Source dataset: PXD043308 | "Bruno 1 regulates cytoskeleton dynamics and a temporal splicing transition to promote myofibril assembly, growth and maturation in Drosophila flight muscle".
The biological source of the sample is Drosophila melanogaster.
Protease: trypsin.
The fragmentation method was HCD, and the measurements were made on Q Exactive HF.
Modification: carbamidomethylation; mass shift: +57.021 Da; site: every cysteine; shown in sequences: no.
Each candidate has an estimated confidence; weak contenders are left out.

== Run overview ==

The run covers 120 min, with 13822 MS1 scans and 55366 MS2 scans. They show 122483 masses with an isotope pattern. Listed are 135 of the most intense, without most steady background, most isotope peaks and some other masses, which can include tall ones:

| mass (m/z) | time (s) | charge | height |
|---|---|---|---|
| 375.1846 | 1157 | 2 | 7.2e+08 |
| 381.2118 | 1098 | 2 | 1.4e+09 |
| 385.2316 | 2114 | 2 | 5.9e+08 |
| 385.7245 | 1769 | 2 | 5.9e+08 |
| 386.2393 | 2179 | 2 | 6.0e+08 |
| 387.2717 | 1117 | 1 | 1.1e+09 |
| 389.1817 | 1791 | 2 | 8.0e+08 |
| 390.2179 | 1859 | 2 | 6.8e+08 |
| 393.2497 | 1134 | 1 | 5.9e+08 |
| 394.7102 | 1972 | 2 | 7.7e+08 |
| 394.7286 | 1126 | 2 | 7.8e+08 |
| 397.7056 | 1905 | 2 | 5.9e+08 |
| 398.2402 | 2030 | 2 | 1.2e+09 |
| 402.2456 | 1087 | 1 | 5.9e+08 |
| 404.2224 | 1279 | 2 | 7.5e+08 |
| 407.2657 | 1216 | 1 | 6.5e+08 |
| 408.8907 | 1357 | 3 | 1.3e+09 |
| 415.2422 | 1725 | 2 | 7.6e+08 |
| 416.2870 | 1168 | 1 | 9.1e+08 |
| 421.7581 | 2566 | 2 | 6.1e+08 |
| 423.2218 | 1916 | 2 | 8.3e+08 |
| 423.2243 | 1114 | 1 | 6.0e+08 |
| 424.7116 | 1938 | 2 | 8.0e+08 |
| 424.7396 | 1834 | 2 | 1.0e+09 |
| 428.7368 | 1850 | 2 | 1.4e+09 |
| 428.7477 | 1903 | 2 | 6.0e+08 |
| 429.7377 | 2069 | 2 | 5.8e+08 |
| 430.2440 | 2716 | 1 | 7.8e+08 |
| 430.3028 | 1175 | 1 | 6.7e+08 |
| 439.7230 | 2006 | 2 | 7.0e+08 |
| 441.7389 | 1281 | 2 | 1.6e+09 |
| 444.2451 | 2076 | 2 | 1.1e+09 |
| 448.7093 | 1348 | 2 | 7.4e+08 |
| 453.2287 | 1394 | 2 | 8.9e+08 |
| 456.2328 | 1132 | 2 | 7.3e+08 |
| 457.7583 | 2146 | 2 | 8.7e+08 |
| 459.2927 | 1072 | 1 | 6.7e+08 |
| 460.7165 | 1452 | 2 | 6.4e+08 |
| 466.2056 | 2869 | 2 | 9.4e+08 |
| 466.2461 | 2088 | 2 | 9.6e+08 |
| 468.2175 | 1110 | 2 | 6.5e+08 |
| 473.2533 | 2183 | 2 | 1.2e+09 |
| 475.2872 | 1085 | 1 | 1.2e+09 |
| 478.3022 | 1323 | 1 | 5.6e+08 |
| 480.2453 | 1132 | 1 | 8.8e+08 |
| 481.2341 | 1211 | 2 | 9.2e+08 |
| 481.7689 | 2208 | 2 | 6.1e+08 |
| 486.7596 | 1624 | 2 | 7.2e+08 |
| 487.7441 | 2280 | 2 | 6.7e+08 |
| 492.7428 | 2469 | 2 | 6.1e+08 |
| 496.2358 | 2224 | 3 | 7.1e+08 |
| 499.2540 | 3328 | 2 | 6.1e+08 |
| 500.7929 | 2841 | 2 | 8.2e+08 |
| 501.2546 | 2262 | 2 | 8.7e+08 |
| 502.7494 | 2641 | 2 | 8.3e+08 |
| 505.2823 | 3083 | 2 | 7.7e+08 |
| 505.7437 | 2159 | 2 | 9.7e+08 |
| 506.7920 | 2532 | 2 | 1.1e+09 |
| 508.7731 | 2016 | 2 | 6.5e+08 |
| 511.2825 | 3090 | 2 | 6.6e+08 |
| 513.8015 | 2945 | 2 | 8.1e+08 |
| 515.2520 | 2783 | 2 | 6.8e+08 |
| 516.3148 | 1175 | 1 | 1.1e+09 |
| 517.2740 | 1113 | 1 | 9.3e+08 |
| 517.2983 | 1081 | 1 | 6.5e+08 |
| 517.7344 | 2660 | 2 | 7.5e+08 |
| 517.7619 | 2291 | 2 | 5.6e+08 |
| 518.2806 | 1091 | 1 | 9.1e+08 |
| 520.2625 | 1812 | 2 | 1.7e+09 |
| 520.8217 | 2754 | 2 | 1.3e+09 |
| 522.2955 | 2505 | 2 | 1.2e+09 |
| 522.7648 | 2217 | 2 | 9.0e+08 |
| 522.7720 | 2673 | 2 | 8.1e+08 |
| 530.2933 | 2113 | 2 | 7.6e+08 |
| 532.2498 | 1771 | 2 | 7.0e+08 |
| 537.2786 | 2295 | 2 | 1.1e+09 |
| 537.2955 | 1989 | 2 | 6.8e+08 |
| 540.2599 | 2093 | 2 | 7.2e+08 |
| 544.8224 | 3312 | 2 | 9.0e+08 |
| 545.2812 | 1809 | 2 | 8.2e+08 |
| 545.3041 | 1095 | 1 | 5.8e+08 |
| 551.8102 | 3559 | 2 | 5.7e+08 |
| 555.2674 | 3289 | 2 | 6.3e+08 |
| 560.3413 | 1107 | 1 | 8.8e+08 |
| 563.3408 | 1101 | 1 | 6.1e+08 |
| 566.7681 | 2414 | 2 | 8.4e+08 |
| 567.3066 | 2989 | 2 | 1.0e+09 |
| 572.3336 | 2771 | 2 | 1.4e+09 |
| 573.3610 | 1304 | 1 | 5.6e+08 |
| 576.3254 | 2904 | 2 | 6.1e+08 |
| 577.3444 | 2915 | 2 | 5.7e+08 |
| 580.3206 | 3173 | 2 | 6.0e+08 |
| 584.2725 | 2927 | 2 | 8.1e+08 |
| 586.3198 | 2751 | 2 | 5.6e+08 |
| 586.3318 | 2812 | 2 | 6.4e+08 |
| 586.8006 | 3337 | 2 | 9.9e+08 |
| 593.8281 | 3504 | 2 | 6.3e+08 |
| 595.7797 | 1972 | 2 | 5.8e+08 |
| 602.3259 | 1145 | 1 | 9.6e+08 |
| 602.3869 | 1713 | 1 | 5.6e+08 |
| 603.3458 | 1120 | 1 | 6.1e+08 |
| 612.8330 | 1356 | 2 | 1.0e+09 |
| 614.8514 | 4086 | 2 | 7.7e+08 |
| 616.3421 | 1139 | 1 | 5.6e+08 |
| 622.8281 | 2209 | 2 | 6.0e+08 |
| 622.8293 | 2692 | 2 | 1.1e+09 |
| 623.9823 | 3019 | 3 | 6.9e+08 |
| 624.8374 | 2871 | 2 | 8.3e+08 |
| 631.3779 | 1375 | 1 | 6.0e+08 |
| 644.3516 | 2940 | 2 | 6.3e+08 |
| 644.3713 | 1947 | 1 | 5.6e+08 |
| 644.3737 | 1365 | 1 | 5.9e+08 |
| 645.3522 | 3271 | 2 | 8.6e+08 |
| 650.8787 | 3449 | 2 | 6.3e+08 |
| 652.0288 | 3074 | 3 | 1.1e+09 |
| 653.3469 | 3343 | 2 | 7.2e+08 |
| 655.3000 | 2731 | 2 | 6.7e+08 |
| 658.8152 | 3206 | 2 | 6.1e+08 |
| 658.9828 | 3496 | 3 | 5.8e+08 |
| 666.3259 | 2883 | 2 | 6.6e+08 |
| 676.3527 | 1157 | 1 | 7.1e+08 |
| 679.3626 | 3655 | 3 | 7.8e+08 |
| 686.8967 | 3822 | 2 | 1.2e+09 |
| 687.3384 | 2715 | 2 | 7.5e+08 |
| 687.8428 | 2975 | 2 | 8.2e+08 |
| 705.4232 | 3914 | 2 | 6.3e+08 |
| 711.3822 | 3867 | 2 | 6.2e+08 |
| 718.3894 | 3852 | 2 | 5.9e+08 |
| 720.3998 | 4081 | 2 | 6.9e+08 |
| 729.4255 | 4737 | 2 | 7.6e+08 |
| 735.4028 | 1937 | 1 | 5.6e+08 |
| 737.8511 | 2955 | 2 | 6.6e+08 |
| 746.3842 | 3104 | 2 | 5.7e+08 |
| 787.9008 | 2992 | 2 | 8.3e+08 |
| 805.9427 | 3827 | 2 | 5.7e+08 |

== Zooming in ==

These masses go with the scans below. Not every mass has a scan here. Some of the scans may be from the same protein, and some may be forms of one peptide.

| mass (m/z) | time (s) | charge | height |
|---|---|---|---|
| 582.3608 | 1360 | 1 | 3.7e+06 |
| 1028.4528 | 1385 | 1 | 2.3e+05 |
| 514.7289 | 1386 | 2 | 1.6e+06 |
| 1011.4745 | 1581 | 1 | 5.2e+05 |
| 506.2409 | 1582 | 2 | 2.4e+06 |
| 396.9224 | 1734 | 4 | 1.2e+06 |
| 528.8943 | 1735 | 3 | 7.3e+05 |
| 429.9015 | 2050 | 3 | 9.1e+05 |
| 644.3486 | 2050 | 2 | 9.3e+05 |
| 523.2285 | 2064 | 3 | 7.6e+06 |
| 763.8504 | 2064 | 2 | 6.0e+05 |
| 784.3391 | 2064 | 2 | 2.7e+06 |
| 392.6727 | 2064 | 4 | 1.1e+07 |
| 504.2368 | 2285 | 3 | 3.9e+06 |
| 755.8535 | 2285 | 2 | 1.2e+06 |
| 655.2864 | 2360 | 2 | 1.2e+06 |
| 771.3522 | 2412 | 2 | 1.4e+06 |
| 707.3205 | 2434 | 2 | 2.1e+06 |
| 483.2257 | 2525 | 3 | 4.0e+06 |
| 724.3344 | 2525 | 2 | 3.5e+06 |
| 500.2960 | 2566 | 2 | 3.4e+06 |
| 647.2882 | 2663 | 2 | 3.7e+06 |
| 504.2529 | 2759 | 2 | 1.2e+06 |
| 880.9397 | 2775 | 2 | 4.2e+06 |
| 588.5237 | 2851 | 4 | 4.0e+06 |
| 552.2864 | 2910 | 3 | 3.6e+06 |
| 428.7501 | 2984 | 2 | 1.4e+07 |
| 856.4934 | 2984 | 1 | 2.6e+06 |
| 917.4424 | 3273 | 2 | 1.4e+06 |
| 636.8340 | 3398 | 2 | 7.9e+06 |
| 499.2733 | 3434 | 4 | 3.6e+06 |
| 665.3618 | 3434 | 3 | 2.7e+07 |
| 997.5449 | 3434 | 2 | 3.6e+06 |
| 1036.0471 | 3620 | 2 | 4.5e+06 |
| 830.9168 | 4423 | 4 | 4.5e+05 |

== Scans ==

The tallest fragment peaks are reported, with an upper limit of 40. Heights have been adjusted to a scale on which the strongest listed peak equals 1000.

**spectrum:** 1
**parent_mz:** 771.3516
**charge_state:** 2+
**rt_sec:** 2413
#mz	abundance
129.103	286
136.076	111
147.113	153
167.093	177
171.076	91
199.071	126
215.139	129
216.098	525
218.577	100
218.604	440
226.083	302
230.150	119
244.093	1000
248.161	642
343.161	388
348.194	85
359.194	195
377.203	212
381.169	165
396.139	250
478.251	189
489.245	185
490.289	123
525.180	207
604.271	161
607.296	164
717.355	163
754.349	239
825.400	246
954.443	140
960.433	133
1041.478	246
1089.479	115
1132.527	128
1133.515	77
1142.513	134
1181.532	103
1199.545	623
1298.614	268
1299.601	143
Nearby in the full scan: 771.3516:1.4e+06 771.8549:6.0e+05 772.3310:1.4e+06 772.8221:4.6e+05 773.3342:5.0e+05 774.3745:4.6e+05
Peptide call: NEVGTSEAFETTEK, 0.95; alternatively NEVGTSEAFETETK, 0.05
From: Titin (sls, Q9I7U4)
Fragment matches (best match):
m/z 244.09: b2
m/z 1199.55: y11
m/z 216.10: a2
m/z 343.16: b3
m/z 226.08: b2-H2O
m/z 129.10: y1-H2O
m/z 1298.61: y12
m/z 825.40: y7
m/z 1041.48: y9
m/z 377.20: y3
m/z 359.19: y3-H2O
m/z 478.25: y4
m/z 607.30: y5
m/z 147.11: y1
m/z 954.44: y8
m/z 1142.51: y10
m/z 1181.53: y11-H2O

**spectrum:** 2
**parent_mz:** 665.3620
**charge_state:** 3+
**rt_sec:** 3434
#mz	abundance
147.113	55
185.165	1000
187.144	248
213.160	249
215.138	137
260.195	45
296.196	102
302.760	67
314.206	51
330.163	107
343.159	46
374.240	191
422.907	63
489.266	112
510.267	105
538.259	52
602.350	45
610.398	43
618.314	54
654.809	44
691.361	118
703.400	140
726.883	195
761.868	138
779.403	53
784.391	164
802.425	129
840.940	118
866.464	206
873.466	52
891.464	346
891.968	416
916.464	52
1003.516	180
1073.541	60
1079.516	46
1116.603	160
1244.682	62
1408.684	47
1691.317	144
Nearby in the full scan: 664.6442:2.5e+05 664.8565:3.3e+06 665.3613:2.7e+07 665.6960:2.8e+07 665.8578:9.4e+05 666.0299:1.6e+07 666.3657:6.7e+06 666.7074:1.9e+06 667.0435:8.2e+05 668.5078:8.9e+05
Peptide call: VITLDAHQLHYTIDNLK, 0.99
From: Titin (sls, Q9I7U4)
Fragment matches:
m/z 185.17: a2
m/z 891.97: y15 2+ 13C
m/z 891.46: y15 2+
m/z 213.16: b2
m/z 187.14: int IT-CO
m/z 866.46: y7
m/z 726.88: y12 2+
m/z 374.24: y3
m/z 1003.52: y8
m/z 784.39: y13 2+
m/z 1116.60: y9
m/z 703.40: y6
m/z 215.14: int IT
m/z 840.94: y14 2+
m/z 691.36: y11 2+
m/z 489.27: y4
m/z 330.16: int TLD
m/z 296.20: b3-H2O
m/z 147.11: y1
m/z 314.21: b3
m/z 343.16: int IDN
m/z 260.20: y2
m/z 602.35: y5

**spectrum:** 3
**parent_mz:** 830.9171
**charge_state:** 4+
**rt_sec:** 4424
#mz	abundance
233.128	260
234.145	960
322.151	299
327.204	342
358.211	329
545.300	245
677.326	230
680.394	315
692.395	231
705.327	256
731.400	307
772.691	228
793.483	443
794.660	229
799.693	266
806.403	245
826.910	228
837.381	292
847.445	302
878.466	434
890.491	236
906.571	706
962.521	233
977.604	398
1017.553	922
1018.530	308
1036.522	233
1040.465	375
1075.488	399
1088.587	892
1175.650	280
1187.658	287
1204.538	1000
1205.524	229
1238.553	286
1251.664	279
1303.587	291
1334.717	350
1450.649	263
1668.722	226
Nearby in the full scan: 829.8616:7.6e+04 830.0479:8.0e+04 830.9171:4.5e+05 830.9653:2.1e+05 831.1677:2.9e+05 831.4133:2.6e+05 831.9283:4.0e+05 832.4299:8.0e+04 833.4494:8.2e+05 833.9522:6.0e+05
Peptide call: no confident match

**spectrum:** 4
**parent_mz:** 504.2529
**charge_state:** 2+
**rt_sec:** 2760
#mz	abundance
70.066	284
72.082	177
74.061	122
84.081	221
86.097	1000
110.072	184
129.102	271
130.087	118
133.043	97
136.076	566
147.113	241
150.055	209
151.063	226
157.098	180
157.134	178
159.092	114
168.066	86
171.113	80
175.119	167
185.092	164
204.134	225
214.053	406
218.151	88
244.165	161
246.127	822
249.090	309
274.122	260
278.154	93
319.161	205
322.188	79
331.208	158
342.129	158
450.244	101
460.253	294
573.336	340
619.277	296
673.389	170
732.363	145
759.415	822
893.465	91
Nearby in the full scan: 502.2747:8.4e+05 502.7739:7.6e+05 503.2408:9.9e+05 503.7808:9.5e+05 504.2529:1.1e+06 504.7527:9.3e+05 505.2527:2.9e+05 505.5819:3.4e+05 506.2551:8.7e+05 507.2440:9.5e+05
Peptide call: TM[Oxidation]WIEVGR, 0.99
From: Titin (sls, Q9I7U4)
Fragment matches:
m/z 86.10: immonium L/I
m/z 759.42: y6
m/z 573.34: y5
m/z 249.09: b2
m/z 460.25: y4
m/z 72.08: immonium V
m/z 175.12: y1
m/z 185.09: b2-CH4SO
m/z 331.21: y3
m/z 74.06: a1
m/z 159.09: immonium W

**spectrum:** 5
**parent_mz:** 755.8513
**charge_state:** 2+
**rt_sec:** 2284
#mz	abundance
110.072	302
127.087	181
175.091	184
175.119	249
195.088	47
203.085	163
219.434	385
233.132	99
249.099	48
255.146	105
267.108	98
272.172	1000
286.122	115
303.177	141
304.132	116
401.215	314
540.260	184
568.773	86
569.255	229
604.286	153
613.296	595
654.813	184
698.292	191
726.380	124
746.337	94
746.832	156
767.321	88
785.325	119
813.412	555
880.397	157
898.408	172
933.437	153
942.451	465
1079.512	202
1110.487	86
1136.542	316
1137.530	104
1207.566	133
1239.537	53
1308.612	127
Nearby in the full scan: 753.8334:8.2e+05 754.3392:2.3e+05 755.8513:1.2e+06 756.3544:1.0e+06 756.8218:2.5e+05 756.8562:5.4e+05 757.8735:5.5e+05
Peptide call: AMTAGHESLPDEPR, 0.99
From: Titin (sls, Q9I7U4)
Fragment matches:
m/z 272.17: y2
m/z 613.30: y5
m/z 813.41: y7
m/z 942.45: y8
m/z 1136.54: y10
m/z 401.22: y3
m/z 110.07: immonium H
m/z 175.12: y1
m/z 569.26: b6
m/z 1079.51: y9
m/z 698.29: b7
m/z 175.09: a2
m/z 540.26: y9 2+
m/z 654.81: y12 2+
m/z 898.41: b9
m/z 203.09: b2
m/z 880.40: b9-H2O
m/z 604.29: y11 2+
m/z 1207.57: y11
m/z 1308.61: y12
m/z 726.38: y6
m/z 785.33: b8
m/z 304.13: b3
m/z 286.12: b3-H2O
m/z 255.15: y2-NH3
m/z 267.11: int HE
m/z 767.32: b8-H2O
m/z 568.77: y10 2+
m/z 1110.49: b11
m/z 1239.54: b12
m/z 249.10: int HE-H2O
m/z 195.09: int GH

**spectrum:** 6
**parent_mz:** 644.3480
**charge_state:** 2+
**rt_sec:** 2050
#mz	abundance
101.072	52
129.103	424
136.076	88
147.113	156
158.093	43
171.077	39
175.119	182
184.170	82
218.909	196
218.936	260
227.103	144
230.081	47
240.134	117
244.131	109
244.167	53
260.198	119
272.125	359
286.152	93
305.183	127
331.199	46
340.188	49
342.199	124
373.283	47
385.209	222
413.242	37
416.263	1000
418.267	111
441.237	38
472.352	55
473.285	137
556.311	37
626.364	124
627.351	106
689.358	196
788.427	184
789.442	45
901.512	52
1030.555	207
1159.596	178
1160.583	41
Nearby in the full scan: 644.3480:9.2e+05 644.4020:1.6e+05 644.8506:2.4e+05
Peptide call: KEELVTDQAVR, 0.99
From: Protein krasavietz (kra, Q9VNE2)
Fragment matches:
m/z 1030.56: y9
m/z 689.36: y6
m/z 788.43: y7
m/z 175.12: y1
m/z 1159.60: y10
m/z 473.29: y4
m/z 240.13: b2-H2O
m/z 901.51: y8
m/z 101.07: immonium Q
m/z 158.09: y1-NH3

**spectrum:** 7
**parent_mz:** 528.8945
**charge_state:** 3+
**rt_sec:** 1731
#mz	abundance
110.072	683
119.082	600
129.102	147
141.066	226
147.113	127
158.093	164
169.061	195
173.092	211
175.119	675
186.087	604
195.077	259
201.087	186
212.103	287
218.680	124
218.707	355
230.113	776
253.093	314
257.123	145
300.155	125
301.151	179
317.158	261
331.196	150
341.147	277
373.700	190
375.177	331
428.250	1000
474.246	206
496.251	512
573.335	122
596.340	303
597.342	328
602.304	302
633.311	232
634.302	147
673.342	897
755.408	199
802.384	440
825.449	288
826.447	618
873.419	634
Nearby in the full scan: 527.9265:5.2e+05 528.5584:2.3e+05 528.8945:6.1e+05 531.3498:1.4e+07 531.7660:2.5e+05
Peptide call: DHHM[Oxidation]DADIHSYAR as its M+1 isotope, 0.85
From: Titin (sls, Q9I7U4)
Fragment matches:
m/z 110.07: immonium H
m/z 175.12: y1
m/z 496.25: y4
m/z 253.09: b2
m/z 317.16: y5 2+
m/z 633.31: y5
m/z 373.70: y6 2+
m/z 158.09: y1-NH3
m/z 300.16: int ADI

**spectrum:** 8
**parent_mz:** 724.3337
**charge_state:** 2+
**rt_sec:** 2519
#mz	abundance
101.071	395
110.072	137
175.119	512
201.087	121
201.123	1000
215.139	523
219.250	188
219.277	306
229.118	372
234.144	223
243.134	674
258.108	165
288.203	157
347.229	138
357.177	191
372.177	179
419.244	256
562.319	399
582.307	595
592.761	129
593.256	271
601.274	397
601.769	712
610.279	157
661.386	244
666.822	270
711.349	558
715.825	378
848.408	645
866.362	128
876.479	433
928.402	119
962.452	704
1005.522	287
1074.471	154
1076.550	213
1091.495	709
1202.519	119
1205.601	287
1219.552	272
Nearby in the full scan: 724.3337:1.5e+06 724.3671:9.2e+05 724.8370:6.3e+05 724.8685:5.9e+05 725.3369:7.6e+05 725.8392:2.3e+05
Peptide call: DLQENHEYMIR, 0.99
From: Titin (sls, Q9I7U4)
Fragment matches:
m/z 201.12: a2
m/z 601.77: y9-NH3 2+
m/z 1091.50: y8
m/z 962.45: y7
m/z 848.41: y6
m/z 582.31: y4
m/z 711.35: y5
m/z 175.12: y1
m/z 601.27: y9-H2O 2+
m/z 101.07: immonium Q
m/z 715.83: prec-NH3 2+
m/z 229.12: b2
m/z 1219.55: y9
m/z 666.82: y10 2+
m/z 419.24: y3
m/z 357.18: b3
m/z 258.11: int QE
m/z 610.28: y9 2+
m/z 288.20: y2
m/z 1074.47: y8-NH3
m/z 110.07: immonium H
m/z 866.36: b7
m/z 1202.52: y9-NH3

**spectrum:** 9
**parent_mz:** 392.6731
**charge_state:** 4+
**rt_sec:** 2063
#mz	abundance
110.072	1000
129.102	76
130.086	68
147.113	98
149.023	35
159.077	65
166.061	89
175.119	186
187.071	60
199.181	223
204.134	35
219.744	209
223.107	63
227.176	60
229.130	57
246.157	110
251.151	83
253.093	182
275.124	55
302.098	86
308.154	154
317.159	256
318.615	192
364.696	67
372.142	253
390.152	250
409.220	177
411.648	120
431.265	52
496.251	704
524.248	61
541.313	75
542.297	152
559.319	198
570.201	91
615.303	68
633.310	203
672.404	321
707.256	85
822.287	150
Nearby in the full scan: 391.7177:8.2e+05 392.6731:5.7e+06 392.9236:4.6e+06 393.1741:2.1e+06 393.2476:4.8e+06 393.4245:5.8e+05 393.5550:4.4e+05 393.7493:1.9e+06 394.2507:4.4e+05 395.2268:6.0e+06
Peptide call: DHHMDADIHSYAR, 0.99
From: Titin (sls, Q9I7U4)
Fragment matches:
m/z 110.07: immonium H
m/z 496.25: y4
m/z 317.16: y5 2+
m/z 372.14: b3-H2O
m/z 390.15: b3
m/z 633.31: y5
m/z 318.62: b5 2+
m/z 175.12: y1
m/z 253.09: b2
m/z 409.22: y3
m/z 308.15: y5-H2O 2+
m/z 822.29: b7
m/z 411.65: b7 2+
m/z 246.16: y2
m/z 302.10: int DAD
m/z 707.26: b6
m/z 251.15: int IH
m/z 615.30: y5-H2O
m/z 364.70: y6-H2O 2+
m/z 159.08: int DA-CO
m/z 524.25: y9 2+
m/z 187.07: int DA
m/z 229.13: y2-NH3
m/z 275.12: int HH

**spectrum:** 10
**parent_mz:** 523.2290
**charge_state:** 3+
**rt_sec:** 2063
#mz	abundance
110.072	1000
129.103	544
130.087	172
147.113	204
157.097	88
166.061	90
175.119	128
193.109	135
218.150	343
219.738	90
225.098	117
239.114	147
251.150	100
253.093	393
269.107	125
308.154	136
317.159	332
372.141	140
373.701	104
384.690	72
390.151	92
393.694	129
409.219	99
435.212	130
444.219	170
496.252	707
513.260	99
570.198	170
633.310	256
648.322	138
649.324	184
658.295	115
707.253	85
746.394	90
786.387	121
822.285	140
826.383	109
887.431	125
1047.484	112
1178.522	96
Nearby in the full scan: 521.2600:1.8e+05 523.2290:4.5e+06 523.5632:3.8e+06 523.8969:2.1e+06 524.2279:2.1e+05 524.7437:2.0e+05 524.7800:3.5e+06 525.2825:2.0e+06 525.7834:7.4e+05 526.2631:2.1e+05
The same neutral mass as scan 9, in a different charge state and at about the same time. Recurring here: that scan's b3, b6, b7, y1, y3, y4, y5 and y5 2+.
Peptide call: DHHMDADIHSYAR, 0.99
From: Titin (sls, Q9I7U4)
Fragment matches:
m/z 110.07: immonium H
m/z 496.25: y4
m/z 253.09: b2
m/z 317.16: y5 2+
m/z 633.31: y5
m/z 372.14: b3-H2O
m/z 822.29: b7
m/z 308.15: y5-H2O 2+
m/z 175.12: y1
m/z 269.11: int HM
m/z 225.10: a2
m/z 658.30: y11 2+
m/z 1047.48: y9
m/z 373.70: y6 2+
m/z 251.15: int IH
m/z 409.22: y3
m/z 1178.52: y10
m/z 390.15: b3
m/z 746.39: y6
m/z 707.25: b6

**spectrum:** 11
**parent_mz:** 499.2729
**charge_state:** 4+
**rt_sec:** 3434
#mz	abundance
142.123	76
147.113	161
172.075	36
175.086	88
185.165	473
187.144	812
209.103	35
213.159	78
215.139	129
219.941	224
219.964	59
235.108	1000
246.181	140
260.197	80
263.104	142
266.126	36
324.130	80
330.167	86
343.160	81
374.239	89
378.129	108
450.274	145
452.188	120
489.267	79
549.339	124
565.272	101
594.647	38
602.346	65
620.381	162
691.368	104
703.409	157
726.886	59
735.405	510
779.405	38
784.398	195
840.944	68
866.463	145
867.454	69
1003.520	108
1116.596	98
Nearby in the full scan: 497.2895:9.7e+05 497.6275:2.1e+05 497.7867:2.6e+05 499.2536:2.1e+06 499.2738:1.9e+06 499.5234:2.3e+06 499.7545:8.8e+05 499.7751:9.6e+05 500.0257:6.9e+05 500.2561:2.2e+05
Same neutral mass as scan 2, in a different charge state and at about the same time. The peaks in common include scan 2's y6, y7, y8, y9, y11 2+, y12 2+, y13 2+ and y14 2+.
Peptide call: VITLDAHQLHYTIDNLK, 0.99
From: Titin (sls, Q9I7U4)
Fragment matches:
m/z 185.17: a2
m/z 784.40: y13 2+
m/z 147.11: y1
m/z 703.41: y6
m/z 866.46: y7
m/z 452.19: int DAHQ
m/z 1003.52: y8
m/z 691.37: y11 2+
m/z 1116.60: y9
m/z 374.24: y3
m/z 330.17: int TLD
m/z 343.16: int IDN
m/z 260.20: y2
m/z 324.13: int DAH
m/z 489.27: y4
m/z 213.16: b2
m/z 840.94: y14 2+
m/z 602.35: y5
m/z 726.89: y12 2+
m/z 594.65: y15 3+
Probably mixed in: DFDAVGFVK (2+, m/z 499.25): y2 246.18, b2 263.10, b3 378.13, y4 450.27, y5 549.34, y6 620.38, y7 735.41

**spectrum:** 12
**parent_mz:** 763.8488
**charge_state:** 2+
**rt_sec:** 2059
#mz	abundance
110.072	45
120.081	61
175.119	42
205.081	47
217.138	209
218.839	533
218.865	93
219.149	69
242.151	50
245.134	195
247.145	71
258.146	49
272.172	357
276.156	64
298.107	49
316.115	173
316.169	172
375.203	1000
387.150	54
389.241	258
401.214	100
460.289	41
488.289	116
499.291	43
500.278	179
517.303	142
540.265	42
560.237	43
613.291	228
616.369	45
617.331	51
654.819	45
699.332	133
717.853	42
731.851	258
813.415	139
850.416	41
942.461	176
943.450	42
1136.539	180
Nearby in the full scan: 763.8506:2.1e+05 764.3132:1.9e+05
Relative to scan 5, this peptide measures about 15.99 Da heavier. The peaks in common include scan 5's y2, y3, y5, y7, y8, y9 2+, y10 and y12 2+.
Peptide call: AM[Oxidation]TAGHESLPDEPR, 0.99
From: Titin (sls, Q9I7U4)
Fragment matches:
m/z 272.17: y2
m/z 731.85: prec-CH4SO 2+
m/z 613.29: y5
m/z 1136.54: y10
m/z 942.46: y8
m/z 813.42: y7
m/z 401.21: y3
m/z 110.07: immonium H
m/z 654.82: y12 2+
m/z 540.27: y9 2+
m/z 175.12: y1
m/z 850.42: b9-CH4SO

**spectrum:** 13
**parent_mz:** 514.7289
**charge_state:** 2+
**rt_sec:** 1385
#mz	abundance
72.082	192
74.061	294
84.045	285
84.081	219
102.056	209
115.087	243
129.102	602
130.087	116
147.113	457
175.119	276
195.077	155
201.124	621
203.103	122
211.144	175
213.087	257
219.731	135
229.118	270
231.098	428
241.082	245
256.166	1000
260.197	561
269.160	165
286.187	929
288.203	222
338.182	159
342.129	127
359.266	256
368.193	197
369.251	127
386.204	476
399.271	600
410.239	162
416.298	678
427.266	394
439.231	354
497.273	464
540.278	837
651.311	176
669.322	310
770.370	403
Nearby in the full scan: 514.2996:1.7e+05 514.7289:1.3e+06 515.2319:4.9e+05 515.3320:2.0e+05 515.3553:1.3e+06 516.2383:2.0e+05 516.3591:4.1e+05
Peptide call: EETETTYR, 0.99
From: Titin (sls, Q9I7U4)
Fragment matches:
m/z 540.28: y4
m/z 231.10: a2
m/z 770.37: y6
m/z 439.23: y3
m/z 669.32: y5
m/z 74.06: immonium T
m/z 84.05: immonium E-H2O
m/z 175.12: y1
m/z 241.08: b2-H2O
m/z 102.06: a1
m/z 651.31: y5-H2O
m/z 338.18: y2
m/z 342.13: b3-H2O

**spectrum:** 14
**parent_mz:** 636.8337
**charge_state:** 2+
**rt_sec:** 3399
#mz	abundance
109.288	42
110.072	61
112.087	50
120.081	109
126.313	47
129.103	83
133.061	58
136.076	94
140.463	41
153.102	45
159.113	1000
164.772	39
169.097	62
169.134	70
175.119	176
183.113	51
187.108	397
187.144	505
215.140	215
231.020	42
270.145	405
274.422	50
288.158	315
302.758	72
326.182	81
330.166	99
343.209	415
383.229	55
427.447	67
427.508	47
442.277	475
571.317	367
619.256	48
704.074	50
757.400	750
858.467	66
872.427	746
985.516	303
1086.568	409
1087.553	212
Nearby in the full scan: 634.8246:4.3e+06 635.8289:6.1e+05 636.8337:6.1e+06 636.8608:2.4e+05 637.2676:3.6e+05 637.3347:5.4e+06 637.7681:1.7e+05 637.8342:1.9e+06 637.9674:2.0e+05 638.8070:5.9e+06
Peptide call: SVTLDWEVPAR, 0.99
From: Titin (sls, Q9I7U4)
Fragment matches:
m/z 159.11: a2
m/z 757.40: y6
m/z 872.43: y7
m/z 187.14: int TL-CO
m/z 442.28: y4
m/z 343.21: y3
m/z 1086.57: y9
m/z 270.15: b3-H2O
m/z 187.11: b2
m/z 571.32: y5
m/z 288.16: b3
m/z 985.52: y8
m/z 215.14: int TL
m/z 175.12: y1
m/z 330.17: int TLD
m/z 326.18: y3-NH3
m/z 169.10: b2-H2O
m/z 383.23: b4-H2O
m/z 112.09: immonium R-NH3

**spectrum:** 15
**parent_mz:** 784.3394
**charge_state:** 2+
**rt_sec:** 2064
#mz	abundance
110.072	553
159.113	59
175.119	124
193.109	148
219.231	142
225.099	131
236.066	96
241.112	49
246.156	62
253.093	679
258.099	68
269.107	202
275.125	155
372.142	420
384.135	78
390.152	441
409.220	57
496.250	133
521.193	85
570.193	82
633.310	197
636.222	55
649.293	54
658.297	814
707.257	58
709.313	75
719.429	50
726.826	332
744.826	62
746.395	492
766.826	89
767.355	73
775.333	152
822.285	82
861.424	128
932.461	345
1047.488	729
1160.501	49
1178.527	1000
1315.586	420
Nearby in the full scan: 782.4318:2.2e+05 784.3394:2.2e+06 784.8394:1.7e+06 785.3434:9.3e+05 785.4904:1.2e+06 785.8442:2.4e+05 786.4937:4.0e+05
Same neutral mass as scan 10, in a different charge state and at about the same time. Shared peaks include that scan's y1, y3, y4, y5, y6, y9, y10 and y11 2+.
Peptide call: DHHMDADIHSYAR, 0.99
From: Titin (sls, Q9I7U4)
Fragment matches:
m/z 1178.53: y10
m/z 658.30: y11 2+
m/z 1047.49: y9
m/z 253.09: b2
m/z 110.07: immonium H
m/z 746.40: y6
m/z 390.15: b3
m/z 1315.59: y11
m/z 372.14: b3-H2O
m/z 932.46: y8
m/z 726.83: y12 2+
m/z 269.11: int HM
m/z 633.31: y5
m/z 275.13: int HH
m/z 775.33: prec-H2O 2+
m/z 496.25: y4
m/z 225.10: a2
m/z 861.42: y7
m/z 175.12: y1
m/z 521.19: b4
m/z 822.29: b7
m/z 384.14: int HMD
m/z 246.16: y2
m/z 707.26: b6
m/z 409.22: y3
m/z 636.22: b5
m/z 649.29: y11-H2O 2+
m/z 241.11: int HM-CO

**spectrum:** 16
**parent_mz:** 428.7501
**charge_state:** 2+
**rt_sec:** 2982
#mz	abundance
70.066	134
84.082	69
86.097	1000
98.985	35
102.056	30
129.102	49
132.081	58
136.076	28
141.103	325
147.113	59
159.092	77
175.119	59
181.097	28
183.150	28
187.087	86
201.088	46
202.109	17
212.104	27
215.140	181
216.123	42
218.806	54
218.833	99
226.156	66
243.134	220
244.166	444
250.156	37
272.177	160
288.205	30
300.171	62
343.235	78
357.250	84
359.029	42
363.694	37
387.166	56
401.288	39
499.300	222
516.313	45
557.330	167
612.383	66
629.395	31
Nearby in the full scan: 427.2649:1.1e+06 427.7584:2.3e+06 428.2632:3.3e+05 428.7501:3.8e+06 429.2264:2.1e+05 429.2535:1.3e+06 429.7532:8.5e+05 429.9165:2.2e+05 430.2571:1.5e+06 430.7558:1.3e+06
Peptide call: LWAELPK, 0.98
From: Titin (sls, Q9I7U4)
Fragment matches:
m/z 86.10: immonium L/I
m/z 244.17: y2
m/z 243.13: int EL
m/z 215.14: int EL-CO
m/z 557.33: y5
m/z 272.18: a2
m/z 70.07: immonium P
m/z 357.25: y3
m/z 159.09: immonium W
m/z 84.08: immonium K-NH3
m/z 226.16: y2-H2O
m/z 300.17: b2
m/z 147.11: y1
m/z 387.17: int WAE
m/z 129.10: y1-H2O
m/z 201.09: int AE
m/z 363.69: y6-NH3 2+
m/z 102.06: immonium E

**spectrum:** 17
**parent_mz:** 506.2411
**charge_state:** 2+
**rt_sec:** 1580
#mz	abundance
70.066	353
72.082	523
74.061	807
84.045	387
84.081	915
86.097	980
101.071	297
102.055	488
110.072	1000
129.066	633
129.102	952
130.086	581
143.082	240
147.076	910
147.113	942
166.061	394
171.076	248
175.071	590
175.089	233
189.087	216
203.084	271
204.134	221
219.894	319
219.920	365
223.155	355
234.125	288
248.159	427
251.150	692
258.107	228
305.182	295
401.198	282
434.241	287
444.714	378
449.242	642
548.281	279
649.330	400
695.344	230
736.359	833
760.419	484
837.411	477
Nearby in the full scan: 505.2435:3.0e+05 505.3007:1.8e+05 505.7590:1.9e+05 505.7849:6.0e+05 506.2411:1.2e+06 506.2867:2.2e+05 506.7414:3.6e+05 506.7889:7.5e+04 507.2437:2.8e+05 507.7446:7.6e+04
Peptide call: SSTSTNWTK, 0.99
From: Titin (sls, Q9I7U4)
Fragment matches:
m/z 129.10: y1-H2O
m/z 147.11: y1
m/z 84.08: immonium K-NH3
m/z 147.08: a2
m/z 736.36: y6
m/z 74.06: immonium T
m/z 175.07: b2
m/z 130.09: y1-NH3
m/z 837.41: y7
m/z 248.16: y2
m/z 649.33: y5
m/z 434.24: y3
m/z 548.28: y4
m/z 258.11: b3-H2O

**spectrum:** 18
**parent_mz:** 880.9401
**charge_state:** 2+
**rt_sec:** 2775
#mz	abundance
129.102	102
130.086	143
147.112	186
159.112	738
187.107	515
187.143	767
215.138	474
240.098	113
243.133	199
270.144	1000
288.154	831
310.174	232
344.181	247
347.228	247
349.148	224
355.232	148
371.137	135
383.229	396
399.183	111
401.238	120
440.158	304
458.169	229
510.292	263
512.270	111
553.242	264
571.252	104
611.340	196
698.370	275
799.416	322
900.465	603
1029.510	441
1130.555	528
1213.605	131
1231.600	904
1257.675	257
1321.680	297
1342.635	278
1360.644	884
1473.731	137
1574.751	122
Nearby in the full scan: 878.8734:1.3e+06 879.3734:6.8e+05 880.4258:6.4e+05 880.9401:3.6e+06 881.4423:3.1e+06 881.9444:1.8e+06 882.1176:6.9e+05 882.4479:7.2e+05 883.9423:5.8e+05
Peptide call: SVTIETTETTSTYTVK, 0.99
From: Titin (sls, Q9I7U4)
Fragment matches:
m/z 270.14: b3-H2O
m/z 1231.60: y11
m/z 1360.64: y12
m/z 288.15: b3
m/z 187.14: int TI-CO
m/z 159.11: a2
m/z 900.47: y8
m/z 1130.56: y10
m/z 187.11: b2
m/z 215.14: int TI
m/z 1029.51: y9
m/z 383.23: b4-H2O
m/z 799.42: y7
m/z 1342.64: y12-H2O
m/z 698.37: y6
m/z 510.29: y4
m/z 347.23: y3
m/z 344.18: int TIE
m/z 243.13: int IE
m/z 611.34: y5
m/z 147.11: y1
m/z 130.09: y1-NH3
m/z 1473.73: y13
m/z 401.24: b4
m/z 512.27: b5-H2O
m/z 129.10: y1-H2O

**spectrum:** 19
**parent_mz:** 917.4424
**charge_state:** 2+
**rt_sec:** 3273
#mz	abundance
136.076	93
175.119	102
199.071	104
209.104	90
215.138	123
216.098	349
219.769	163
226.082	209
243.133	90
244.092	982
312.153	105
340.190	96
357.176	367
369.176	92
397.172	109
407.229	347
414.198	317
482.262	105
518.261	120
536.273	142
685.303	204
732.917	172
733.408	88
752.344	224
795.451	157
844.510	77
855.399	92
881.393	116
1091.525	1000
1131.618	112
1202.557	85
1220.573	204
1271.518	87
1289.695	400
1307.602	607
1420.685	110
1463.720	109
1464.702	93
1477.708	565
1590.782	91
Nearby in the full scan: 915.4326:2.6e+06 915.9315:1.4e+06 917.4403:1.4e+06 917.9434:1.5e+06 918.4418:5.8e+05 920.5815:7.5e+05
Peptide call: NEIGLSEPLESEEPYK, 0.99
From: Titin (sls, Q9I7U4)
Fragment matches:
m/z 1091.53: y9
m/z 244.09: b2
m/z 1307.60: y11
m/z 1477.71: y13
m/z 357.18: b3
m/z 216.10: a2
m/z 407.23: y3
m/z 414.20: b4
m/z 752.34: y6
m/z 226.08: b2-H2O
m/z 685.30: int PLESEE
m/z 1220.57: y10
m/z 536.27: y4
m/z 215.14: int EI-CO
m/z 518.26: y4-H2O
m/z 881.39: y7
m/z 1420.69: y12
m/z 397.17: b4-NH3
m/z 136.08: immonium Y
m/z 1590.78: y14
m/z 243.13: int EI
m/z 1202.56: y10-H2O

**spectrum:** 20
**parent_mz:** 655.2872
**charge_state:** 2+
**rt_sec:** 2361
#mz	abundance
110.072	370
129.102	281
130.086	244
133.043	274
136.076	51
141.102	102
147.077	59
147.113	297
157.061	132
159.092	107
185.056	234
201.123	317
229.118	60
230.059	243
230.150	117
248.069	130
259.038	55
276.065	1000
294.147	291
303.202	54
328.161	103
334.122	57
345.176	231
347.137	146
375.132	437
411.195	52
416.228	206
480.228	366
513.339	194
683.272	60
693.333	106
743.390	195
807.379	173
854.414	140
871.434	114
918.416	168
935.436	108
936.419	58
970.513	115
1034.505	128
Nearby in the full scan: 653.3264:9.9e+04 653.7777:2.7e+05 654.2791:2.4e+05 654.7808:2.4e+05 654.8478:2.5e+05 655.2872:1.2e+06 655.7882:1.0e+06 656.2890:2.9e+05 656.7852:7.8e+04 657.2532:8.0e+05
Peptide call: CDVQNNVWM[Oxidation]K, 0.99
From: Titin (sls, Q9I7U4)
Fragment matches:
m/z 276.07: b2
m/z 375.13: b3
m/z 480.23: y3
m/z 147.11: y1
m/z 294.15: y2
m/z 129.10: y1-H2O
m/z 133.04: a1
m/z 130.09: y1-NH3
m/z 416.23: y3-CH4SO
m/z 807.38: y6
m/z 918.42: y7-NH3
m/z 347.14: a3
m/z 248.07: a2
m/z 1034.51: y8
m/z 230.15: y2-CH4SO
m/z 970.51: y8-CH4SO
m/z 871.43: y7-CH4SO
m/z 935.44: y7
m/z 159.09: immonium W
m/z 693.33: y5
m/z 328.16: int NNV
m/z 334.12: int WM[Oxidation]

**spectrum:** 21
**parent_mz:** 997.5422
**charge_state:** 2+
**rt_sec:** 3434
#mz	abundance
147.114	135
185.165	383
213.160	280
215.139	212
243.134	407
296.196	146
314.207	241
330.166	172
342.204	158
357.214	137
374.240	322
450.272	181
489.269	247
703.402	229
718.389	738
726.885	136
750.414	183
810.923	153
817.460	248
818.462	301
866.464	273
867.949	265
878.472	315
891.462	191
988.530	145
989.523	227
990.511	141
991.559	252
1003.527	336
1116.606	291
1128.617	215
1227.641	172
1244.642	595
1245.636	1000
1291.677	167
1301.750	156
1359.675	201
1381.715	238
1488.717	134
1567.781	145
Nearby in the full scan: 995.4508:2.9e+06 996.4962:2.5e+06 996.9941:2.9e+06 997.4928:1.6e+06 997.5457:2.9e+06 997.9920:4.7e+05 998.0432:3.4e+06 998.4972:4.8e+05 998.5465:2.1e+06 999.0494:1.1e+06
Same neutral mass as scan 2, at another charge and at about the same time. The peaks in common include that scan's y3, y4, y6, y7, y8, y9, y12 2+ and y15 2+.
Peptide call: VITLDAHQLHYTIDNLK, 0.99
From: Titin (sls, Q9I7U4)
Fragment matches:
m/z 185.17: a2
m/z 1003.53: y8
m/z 374.24: y3
m/z 878.47: b8
m/z 1116.61: y9
m/z 213.16: b2
m/z 866.46: y7
m/z 867.95: b15 2+
m/z 991.56: b9
m/z 489.27: y4
m/z 314.21: b3
m/z 1381.72: y11
m/z 703.40: y6
m/z 1128.62: b10
m/z 215.14: int IT
m/z 891.46: y15 2+
m/z 750.41: b7
m/z 1227.64: y10-NH3
m/z 330.17: int TLD
m/z 1291.68: b11
m/z 810.92: b14 2+
m/z 296.20: b3-H2O
m/z 988.53: prec-H2O 2+
m/z 1567.78: y13
m/z 357.21: y3-NH3
m/z 726.89: y12 2+
m/z 147.11: y1

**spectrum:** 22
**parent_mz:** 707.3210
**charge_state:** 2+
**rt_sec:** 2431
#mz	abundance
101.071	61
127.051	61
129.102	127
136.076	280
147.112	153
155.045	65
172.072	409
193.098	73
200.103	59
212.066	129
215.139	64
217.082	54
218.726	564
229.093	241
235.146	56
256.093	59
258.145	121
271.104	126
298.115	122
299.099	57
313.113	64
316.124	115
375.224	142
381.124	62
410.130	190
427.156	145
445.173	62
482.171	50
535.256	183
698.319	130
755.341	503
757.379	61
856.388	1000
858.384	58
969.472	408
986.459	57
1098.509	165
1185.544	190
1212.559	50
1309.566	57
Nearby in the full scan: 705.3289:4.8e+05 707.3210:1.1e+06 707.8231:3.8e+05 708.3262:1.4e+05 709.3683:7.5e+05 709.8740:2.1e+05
Peptide call: NGGSEITGYCVEK, 0.99
From: Titin (sls, Q9I7U4)
Fragment matches:
m/z 856.39: y7
m/z 755.34: y6
m/z 172.07: b2
m/z 969.47: y8
m/z 136.08: immonium Y
m/z 229.09: b3
m/z 1185.54: y10
m/z 535.26: y4
m/z 1098.51: y9
m/z 147.11: y1
m/z 427.16: b5-H2O
m/z 375.22: y3
m/z 698.32: y5
m/z 212.07: b3-NH3
m/z 129.10: y1-H2O
m/z 298.12: b4-H2O
m/z 258.15: y2-H2O
m/z 316.12: b4
m/z 155.05: b2-NH3
m/z 215.14: int IT
m/z 445.17: b5
m/z 381.12: int GYC
m/z 299.10: b4-NH3
m/z 217.08: int SE
m/z 482.17: int TGYC

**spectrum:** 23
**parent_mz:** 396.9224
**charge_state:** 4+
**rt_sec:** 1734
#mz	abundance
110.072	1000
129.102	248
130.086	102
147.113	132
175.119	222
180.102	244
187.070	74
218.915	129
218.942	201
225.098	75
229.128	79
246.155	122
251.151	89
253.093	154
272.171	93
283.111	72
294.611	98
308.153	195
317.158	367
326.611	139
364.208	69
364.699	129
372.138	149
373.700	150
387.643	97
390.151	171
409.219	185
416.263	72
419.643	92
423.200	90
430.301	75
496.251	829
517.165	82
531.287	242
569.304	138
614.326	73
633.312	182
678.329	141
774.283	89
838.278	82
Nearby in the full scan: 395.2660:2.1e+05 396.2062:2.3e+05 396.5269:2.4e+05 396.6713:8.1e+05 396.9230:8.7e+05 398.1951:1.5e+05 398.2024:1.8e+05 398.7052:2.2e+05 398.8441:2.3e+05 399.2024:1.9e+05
Peptide call: DHHM[Oxidation]DADIHSYAR as its M+1 isotope, 0.99
From: Titin (sls, Q9I7U4)
Fragment matches:
m/z 110.07: immonium H
m/z 496.25: y4
m/z 317.16: y5 2+
m/z 175.12: y1
m/z 308.15: y5-H2O 2+
m/z 409.22: y3
m/z 633.31: y5
m/z 390.15: b3
m/z 253.09: b2
m/z 373.70: y6 2+
m/z 372.14: b3-H2O
m/z 326.61: b5 2+
m/z 364.70: y6-H2O 2+
m/z 246.16: y2
m/z 419.64: b7 2+
m/z 774.28: b7-CH4SO
m/z 251.15: int IH
m/z 838.28: b7
m/z 229.13: y2-NH3
m/z 225.10: a2
m/z 187.07: int DA

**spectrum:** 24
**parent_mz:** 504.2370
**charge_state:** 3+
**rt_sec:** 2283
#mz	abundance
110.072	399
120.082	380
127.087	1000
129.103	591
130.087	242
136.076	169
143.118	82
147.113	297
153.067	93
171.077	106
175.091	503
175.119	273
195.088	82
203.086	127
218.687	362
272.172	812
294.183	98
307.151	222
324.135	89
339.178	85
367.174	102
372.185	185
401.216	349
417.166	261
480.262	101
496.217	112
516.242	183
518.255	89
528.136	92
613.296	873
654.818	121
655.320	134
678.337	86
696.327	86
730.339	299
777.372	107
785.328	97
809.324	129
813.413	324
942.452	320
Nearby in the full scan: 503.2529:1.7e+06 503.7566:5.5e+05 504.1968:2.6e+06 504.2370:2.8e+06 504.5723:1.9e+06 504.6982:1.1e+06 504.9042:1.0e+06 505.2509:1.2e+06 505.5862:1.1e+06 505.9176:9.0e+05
The same neutral mass as scan 5, in a different charge state and at about the same time. Shared peaks include scan 5's b8, y1, y2, y3, y5, y7, y8 and y12 2+.
Peptide call: AMTAGHESLPDEPR, 0.99
From: Titin (sls, Q9I7U4)
Fragment matches:
m/z 613.30: y5
m/z 272.17: y2
m/z 175.09: a2
m/z 110.07: immonium H
m/z 401.22: y3
m/z 813.41: y7
m/z 942.45: y8
m/z 175.12: y1
m/z 307.15: y5 2+
m/z 516.24: y4
m/z 655.32: y12 2+ 13C
m/z 203.09: b2
m/z 654.82: y12 2+
m/z 367.17: int TAGH
m/z 785.33: b8
m/z 195.09: int GH

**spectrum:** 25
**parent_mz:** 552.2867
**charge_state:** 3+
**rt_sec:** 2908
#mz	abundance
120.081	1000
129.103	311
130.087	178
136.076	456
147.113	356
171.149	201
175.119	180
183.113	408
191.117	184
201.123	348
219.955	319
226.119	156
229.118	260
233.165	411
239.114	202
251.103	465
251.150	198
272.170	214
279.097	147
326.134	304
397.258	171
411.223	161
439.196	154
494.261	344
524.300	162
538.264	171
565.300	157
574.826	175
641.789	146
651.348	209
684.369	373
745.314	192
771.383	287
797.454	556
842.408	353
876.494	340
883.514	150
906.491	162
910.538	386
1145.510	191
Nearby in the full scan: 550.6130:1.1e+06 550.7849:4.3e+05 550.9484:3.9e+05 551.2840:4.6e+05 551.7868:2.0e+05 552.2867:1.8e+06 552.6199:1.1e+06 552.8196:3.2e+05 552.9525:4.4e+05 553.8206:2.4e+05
Peptide call: IDYDTHLLSAEHLK, 0.99
From: Zinc finger protein on ecdysone puffs (Pep, P41073)
Fragment matches:
m/z 797.45: y7
m/z 136.08: immonium Y
m/z 910.54: y8
m/z 684.37: y6
m/z 147.11: y1
m/z 201.12: a2
m/z 129.10: y1-H2O
m/z 771.38: y13 2+
m/z 229.12: b2
m/z 745.31: b6
m/z 130.09: y1-NH3
m/z 574.83: y10 2+
m/z 397.26: y3
m/z 524.30: y9 2+

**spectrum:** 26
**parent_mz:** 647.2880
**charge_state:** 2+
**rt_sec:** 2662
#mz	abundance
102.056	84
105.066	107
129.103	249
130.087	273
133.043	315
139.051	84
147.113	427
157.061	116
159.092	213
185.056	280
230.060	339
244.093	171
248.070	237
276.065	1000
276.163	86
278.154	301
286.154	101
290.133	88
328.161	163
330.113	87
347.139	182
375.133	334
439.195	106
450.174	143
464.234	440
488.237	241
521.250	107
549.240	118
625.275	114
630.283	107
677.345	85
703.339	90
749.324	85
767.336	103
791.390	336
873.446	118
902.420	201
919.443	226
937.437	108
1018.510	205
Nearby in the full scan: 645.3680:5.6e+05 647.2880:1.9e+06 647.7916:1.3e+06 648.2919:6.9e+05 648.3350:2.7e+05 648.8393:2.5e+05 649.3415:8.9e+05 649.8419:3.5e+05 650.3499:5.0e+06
Compared with scan 20, this peptide measures about 16.00 Da lighter. Shared peaks include scan 20's b2, b3 and y1. Moved by the same mass: that scan's y2 to 278.15, y3 to 464.23, y5 to 677.35, y6 to 791.39, y7 to 919.44.
Peptide call: CDVQNNVWMK, 0.99
From: Titin (sls, Q9I7U4)
Fragment matches:
m/z 276.07: b2
m/z 464.23: y3
m/z 147.11: y1
m/z 791.39: y6
m/z 375.13: b3
m/z 133.04: a1
m/z 278.15: y2
m/z 130.09: y1-NH3
m/z 129.10: y1-H2O
m/z 248.07: a2
m/z 919.44: y7
m/z 159.09: immonium W
m/z 1018.51: y8
m/z 902.42: y7-NH3
m/z 347.14: a3
m/z 328.16: int NNV
m/z 286.15: int VW
m/z 677.35: y5

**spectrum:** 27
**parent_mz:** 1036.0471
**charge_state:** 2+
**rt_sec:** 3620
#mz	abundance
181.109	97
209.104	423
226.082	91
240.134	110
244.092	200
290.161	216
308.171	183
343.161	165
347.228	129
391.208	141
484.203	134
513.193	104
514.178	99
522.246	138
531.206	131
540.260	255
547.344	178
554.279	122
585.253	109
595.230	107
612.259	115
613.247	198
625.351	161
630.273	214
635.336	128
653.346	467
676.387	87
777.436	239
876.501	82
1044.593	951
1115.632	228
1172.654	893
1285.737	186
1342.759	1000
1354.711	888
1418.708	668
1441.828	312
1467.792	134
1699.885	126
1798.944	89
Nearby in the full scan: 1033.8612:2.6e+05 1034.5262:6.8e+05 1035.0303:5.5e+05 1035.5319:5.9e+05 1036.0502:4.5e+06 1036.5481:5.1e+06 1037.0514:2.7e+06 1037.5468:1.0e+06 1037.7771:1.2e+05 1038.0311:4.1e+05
Peptide call: VSAENEVGLGAPAVTESISLK, 0.99
From: Titin (sls, Q9I7U4)
Fragment matches:
m/z 1342.76: y14
m/z 1044.59: y10
m/z 1172.65: y12
m/z 1441.83: y15
m/z 777.44: y7
m/z 1115.63: y11
m/z 630.27: b6
m/z 244.09: int EN
m/z 613.25: b6-NH3
m/z 1285.74: y13
m/z 547.34: y5
m/z 343.16: int NEV
m/z 484.20: b5-NH3
m/z 347.23: y3
m/z 612.26: b6-H2O
m/z 240.13: b3-H2O
m/z 226.08: int EN-H2O
m/z 676.39: y6
m/z 876.50: y8
Probably mixed in: HAVTMLPGGGIGPELM[Oxidation]GYVR (2+, m/z 1036.03): b2 209.10, b3 308.17, b5 540.26, b6 653.35, y14 1418.71

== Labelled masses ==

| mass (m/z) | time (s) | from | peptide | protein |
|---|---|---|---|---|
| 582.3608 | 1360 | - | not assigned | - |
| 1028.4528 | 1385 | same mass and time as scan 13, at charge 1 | EETETTYR | sls |
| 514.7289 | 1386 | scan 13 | EETETTYR | sls |
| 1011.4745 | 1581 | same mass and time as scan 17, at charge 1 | SSTSTNWTK | sls |
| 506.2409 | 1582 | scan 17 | SSTSTNWTK | sls |
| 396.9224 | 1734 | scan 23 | DHHM[Oxidation]DADIHSYAR as its M+1 isotope | sls |
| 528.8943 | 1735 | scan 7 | DHHM[Oxidation]DADIHSYAR as its M+1 isotope | sls |
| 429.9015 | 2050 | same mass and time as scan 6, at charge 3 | KEELVTDQAVR | kra |
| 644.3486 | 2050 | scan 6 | KEELVTDQAVR | kra |
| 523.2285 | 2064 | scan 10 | DHHMDADIHSYAR | sls |
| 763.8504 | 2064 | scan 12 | AM[Oxidation]TAGHESLPDEPR | sls |
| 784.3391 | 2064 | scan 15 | DHHMDADIHSYAR | sls |
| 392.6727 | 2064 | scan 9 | DHHMDADIHSYAR | sls |
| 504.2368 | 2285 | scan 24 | AMTAGHESLPDEPR | sls |
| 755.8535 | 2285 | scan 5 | AMTAGHESLPDEPR | sls |
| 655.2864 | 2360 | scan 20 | CDVQNNVWM[Oxidation]K | sls |
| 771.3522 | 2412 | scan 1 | NEVGTSEAFETTEK | sls |
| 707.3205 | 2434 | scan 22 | NGGSEITGYCVEK | sls |
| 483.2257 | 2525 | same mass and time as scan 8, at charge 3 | DLQENHEYMIR | sls |
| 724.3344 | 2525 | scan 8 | DLQENHEYMIR | sls |
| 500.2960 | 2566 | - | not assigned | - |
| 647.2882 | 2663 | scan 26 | CDVQNNVWMK | sls |
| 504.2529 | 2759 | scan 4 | TM[Oxidation]WIEVGR | sls |
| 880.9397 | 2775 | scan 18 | SVTIETTETTSTYTVK | sls |
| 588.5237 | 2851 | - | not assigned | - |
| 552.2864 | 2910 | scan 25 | IDYDTHLLSAEHLK | Pep |
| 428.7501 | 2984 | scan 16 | LWAELPK | sls |
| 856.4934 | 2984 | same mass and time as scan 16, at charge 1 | LWAELPK | sls |
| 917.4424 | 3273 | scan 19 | NEIGLSEPLESEEPYK | sls |
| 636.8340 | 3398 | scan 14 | SVTLDWEVPAR | sls |
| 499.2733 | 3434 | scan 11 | VITLDAHQLHYTIDNLK | sls |
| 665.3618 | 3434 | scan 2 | VITLDAHQLHYTIDNLK | sls |
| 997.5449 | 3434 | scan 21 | VITLDAHQLHYTIDNLK | sls |
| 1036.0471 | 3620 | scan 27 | VSAENEVGLGAPAVTESISLK | sls |
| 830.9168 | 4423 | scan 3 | not assigned | - |

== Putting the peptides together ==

- Scans 1, 2, 4, 5, 7, 8, 9, 10, 11, 12, 13, 14, 15, 16, 17, 18, 19, 20, 21, 22, 23, 24, 26 and 27: 15 peptides of Titin (sls, Q9I7U4). These scans cover residues 17610-17625, 17697-17706, 17799-17806, 17837-17850, 17875-17898, 17900-17925, 17934-17954, 18025-18032, 18044-18054, 18059-18088, 18102-18114 and 18127-18133 of its 18141 residues.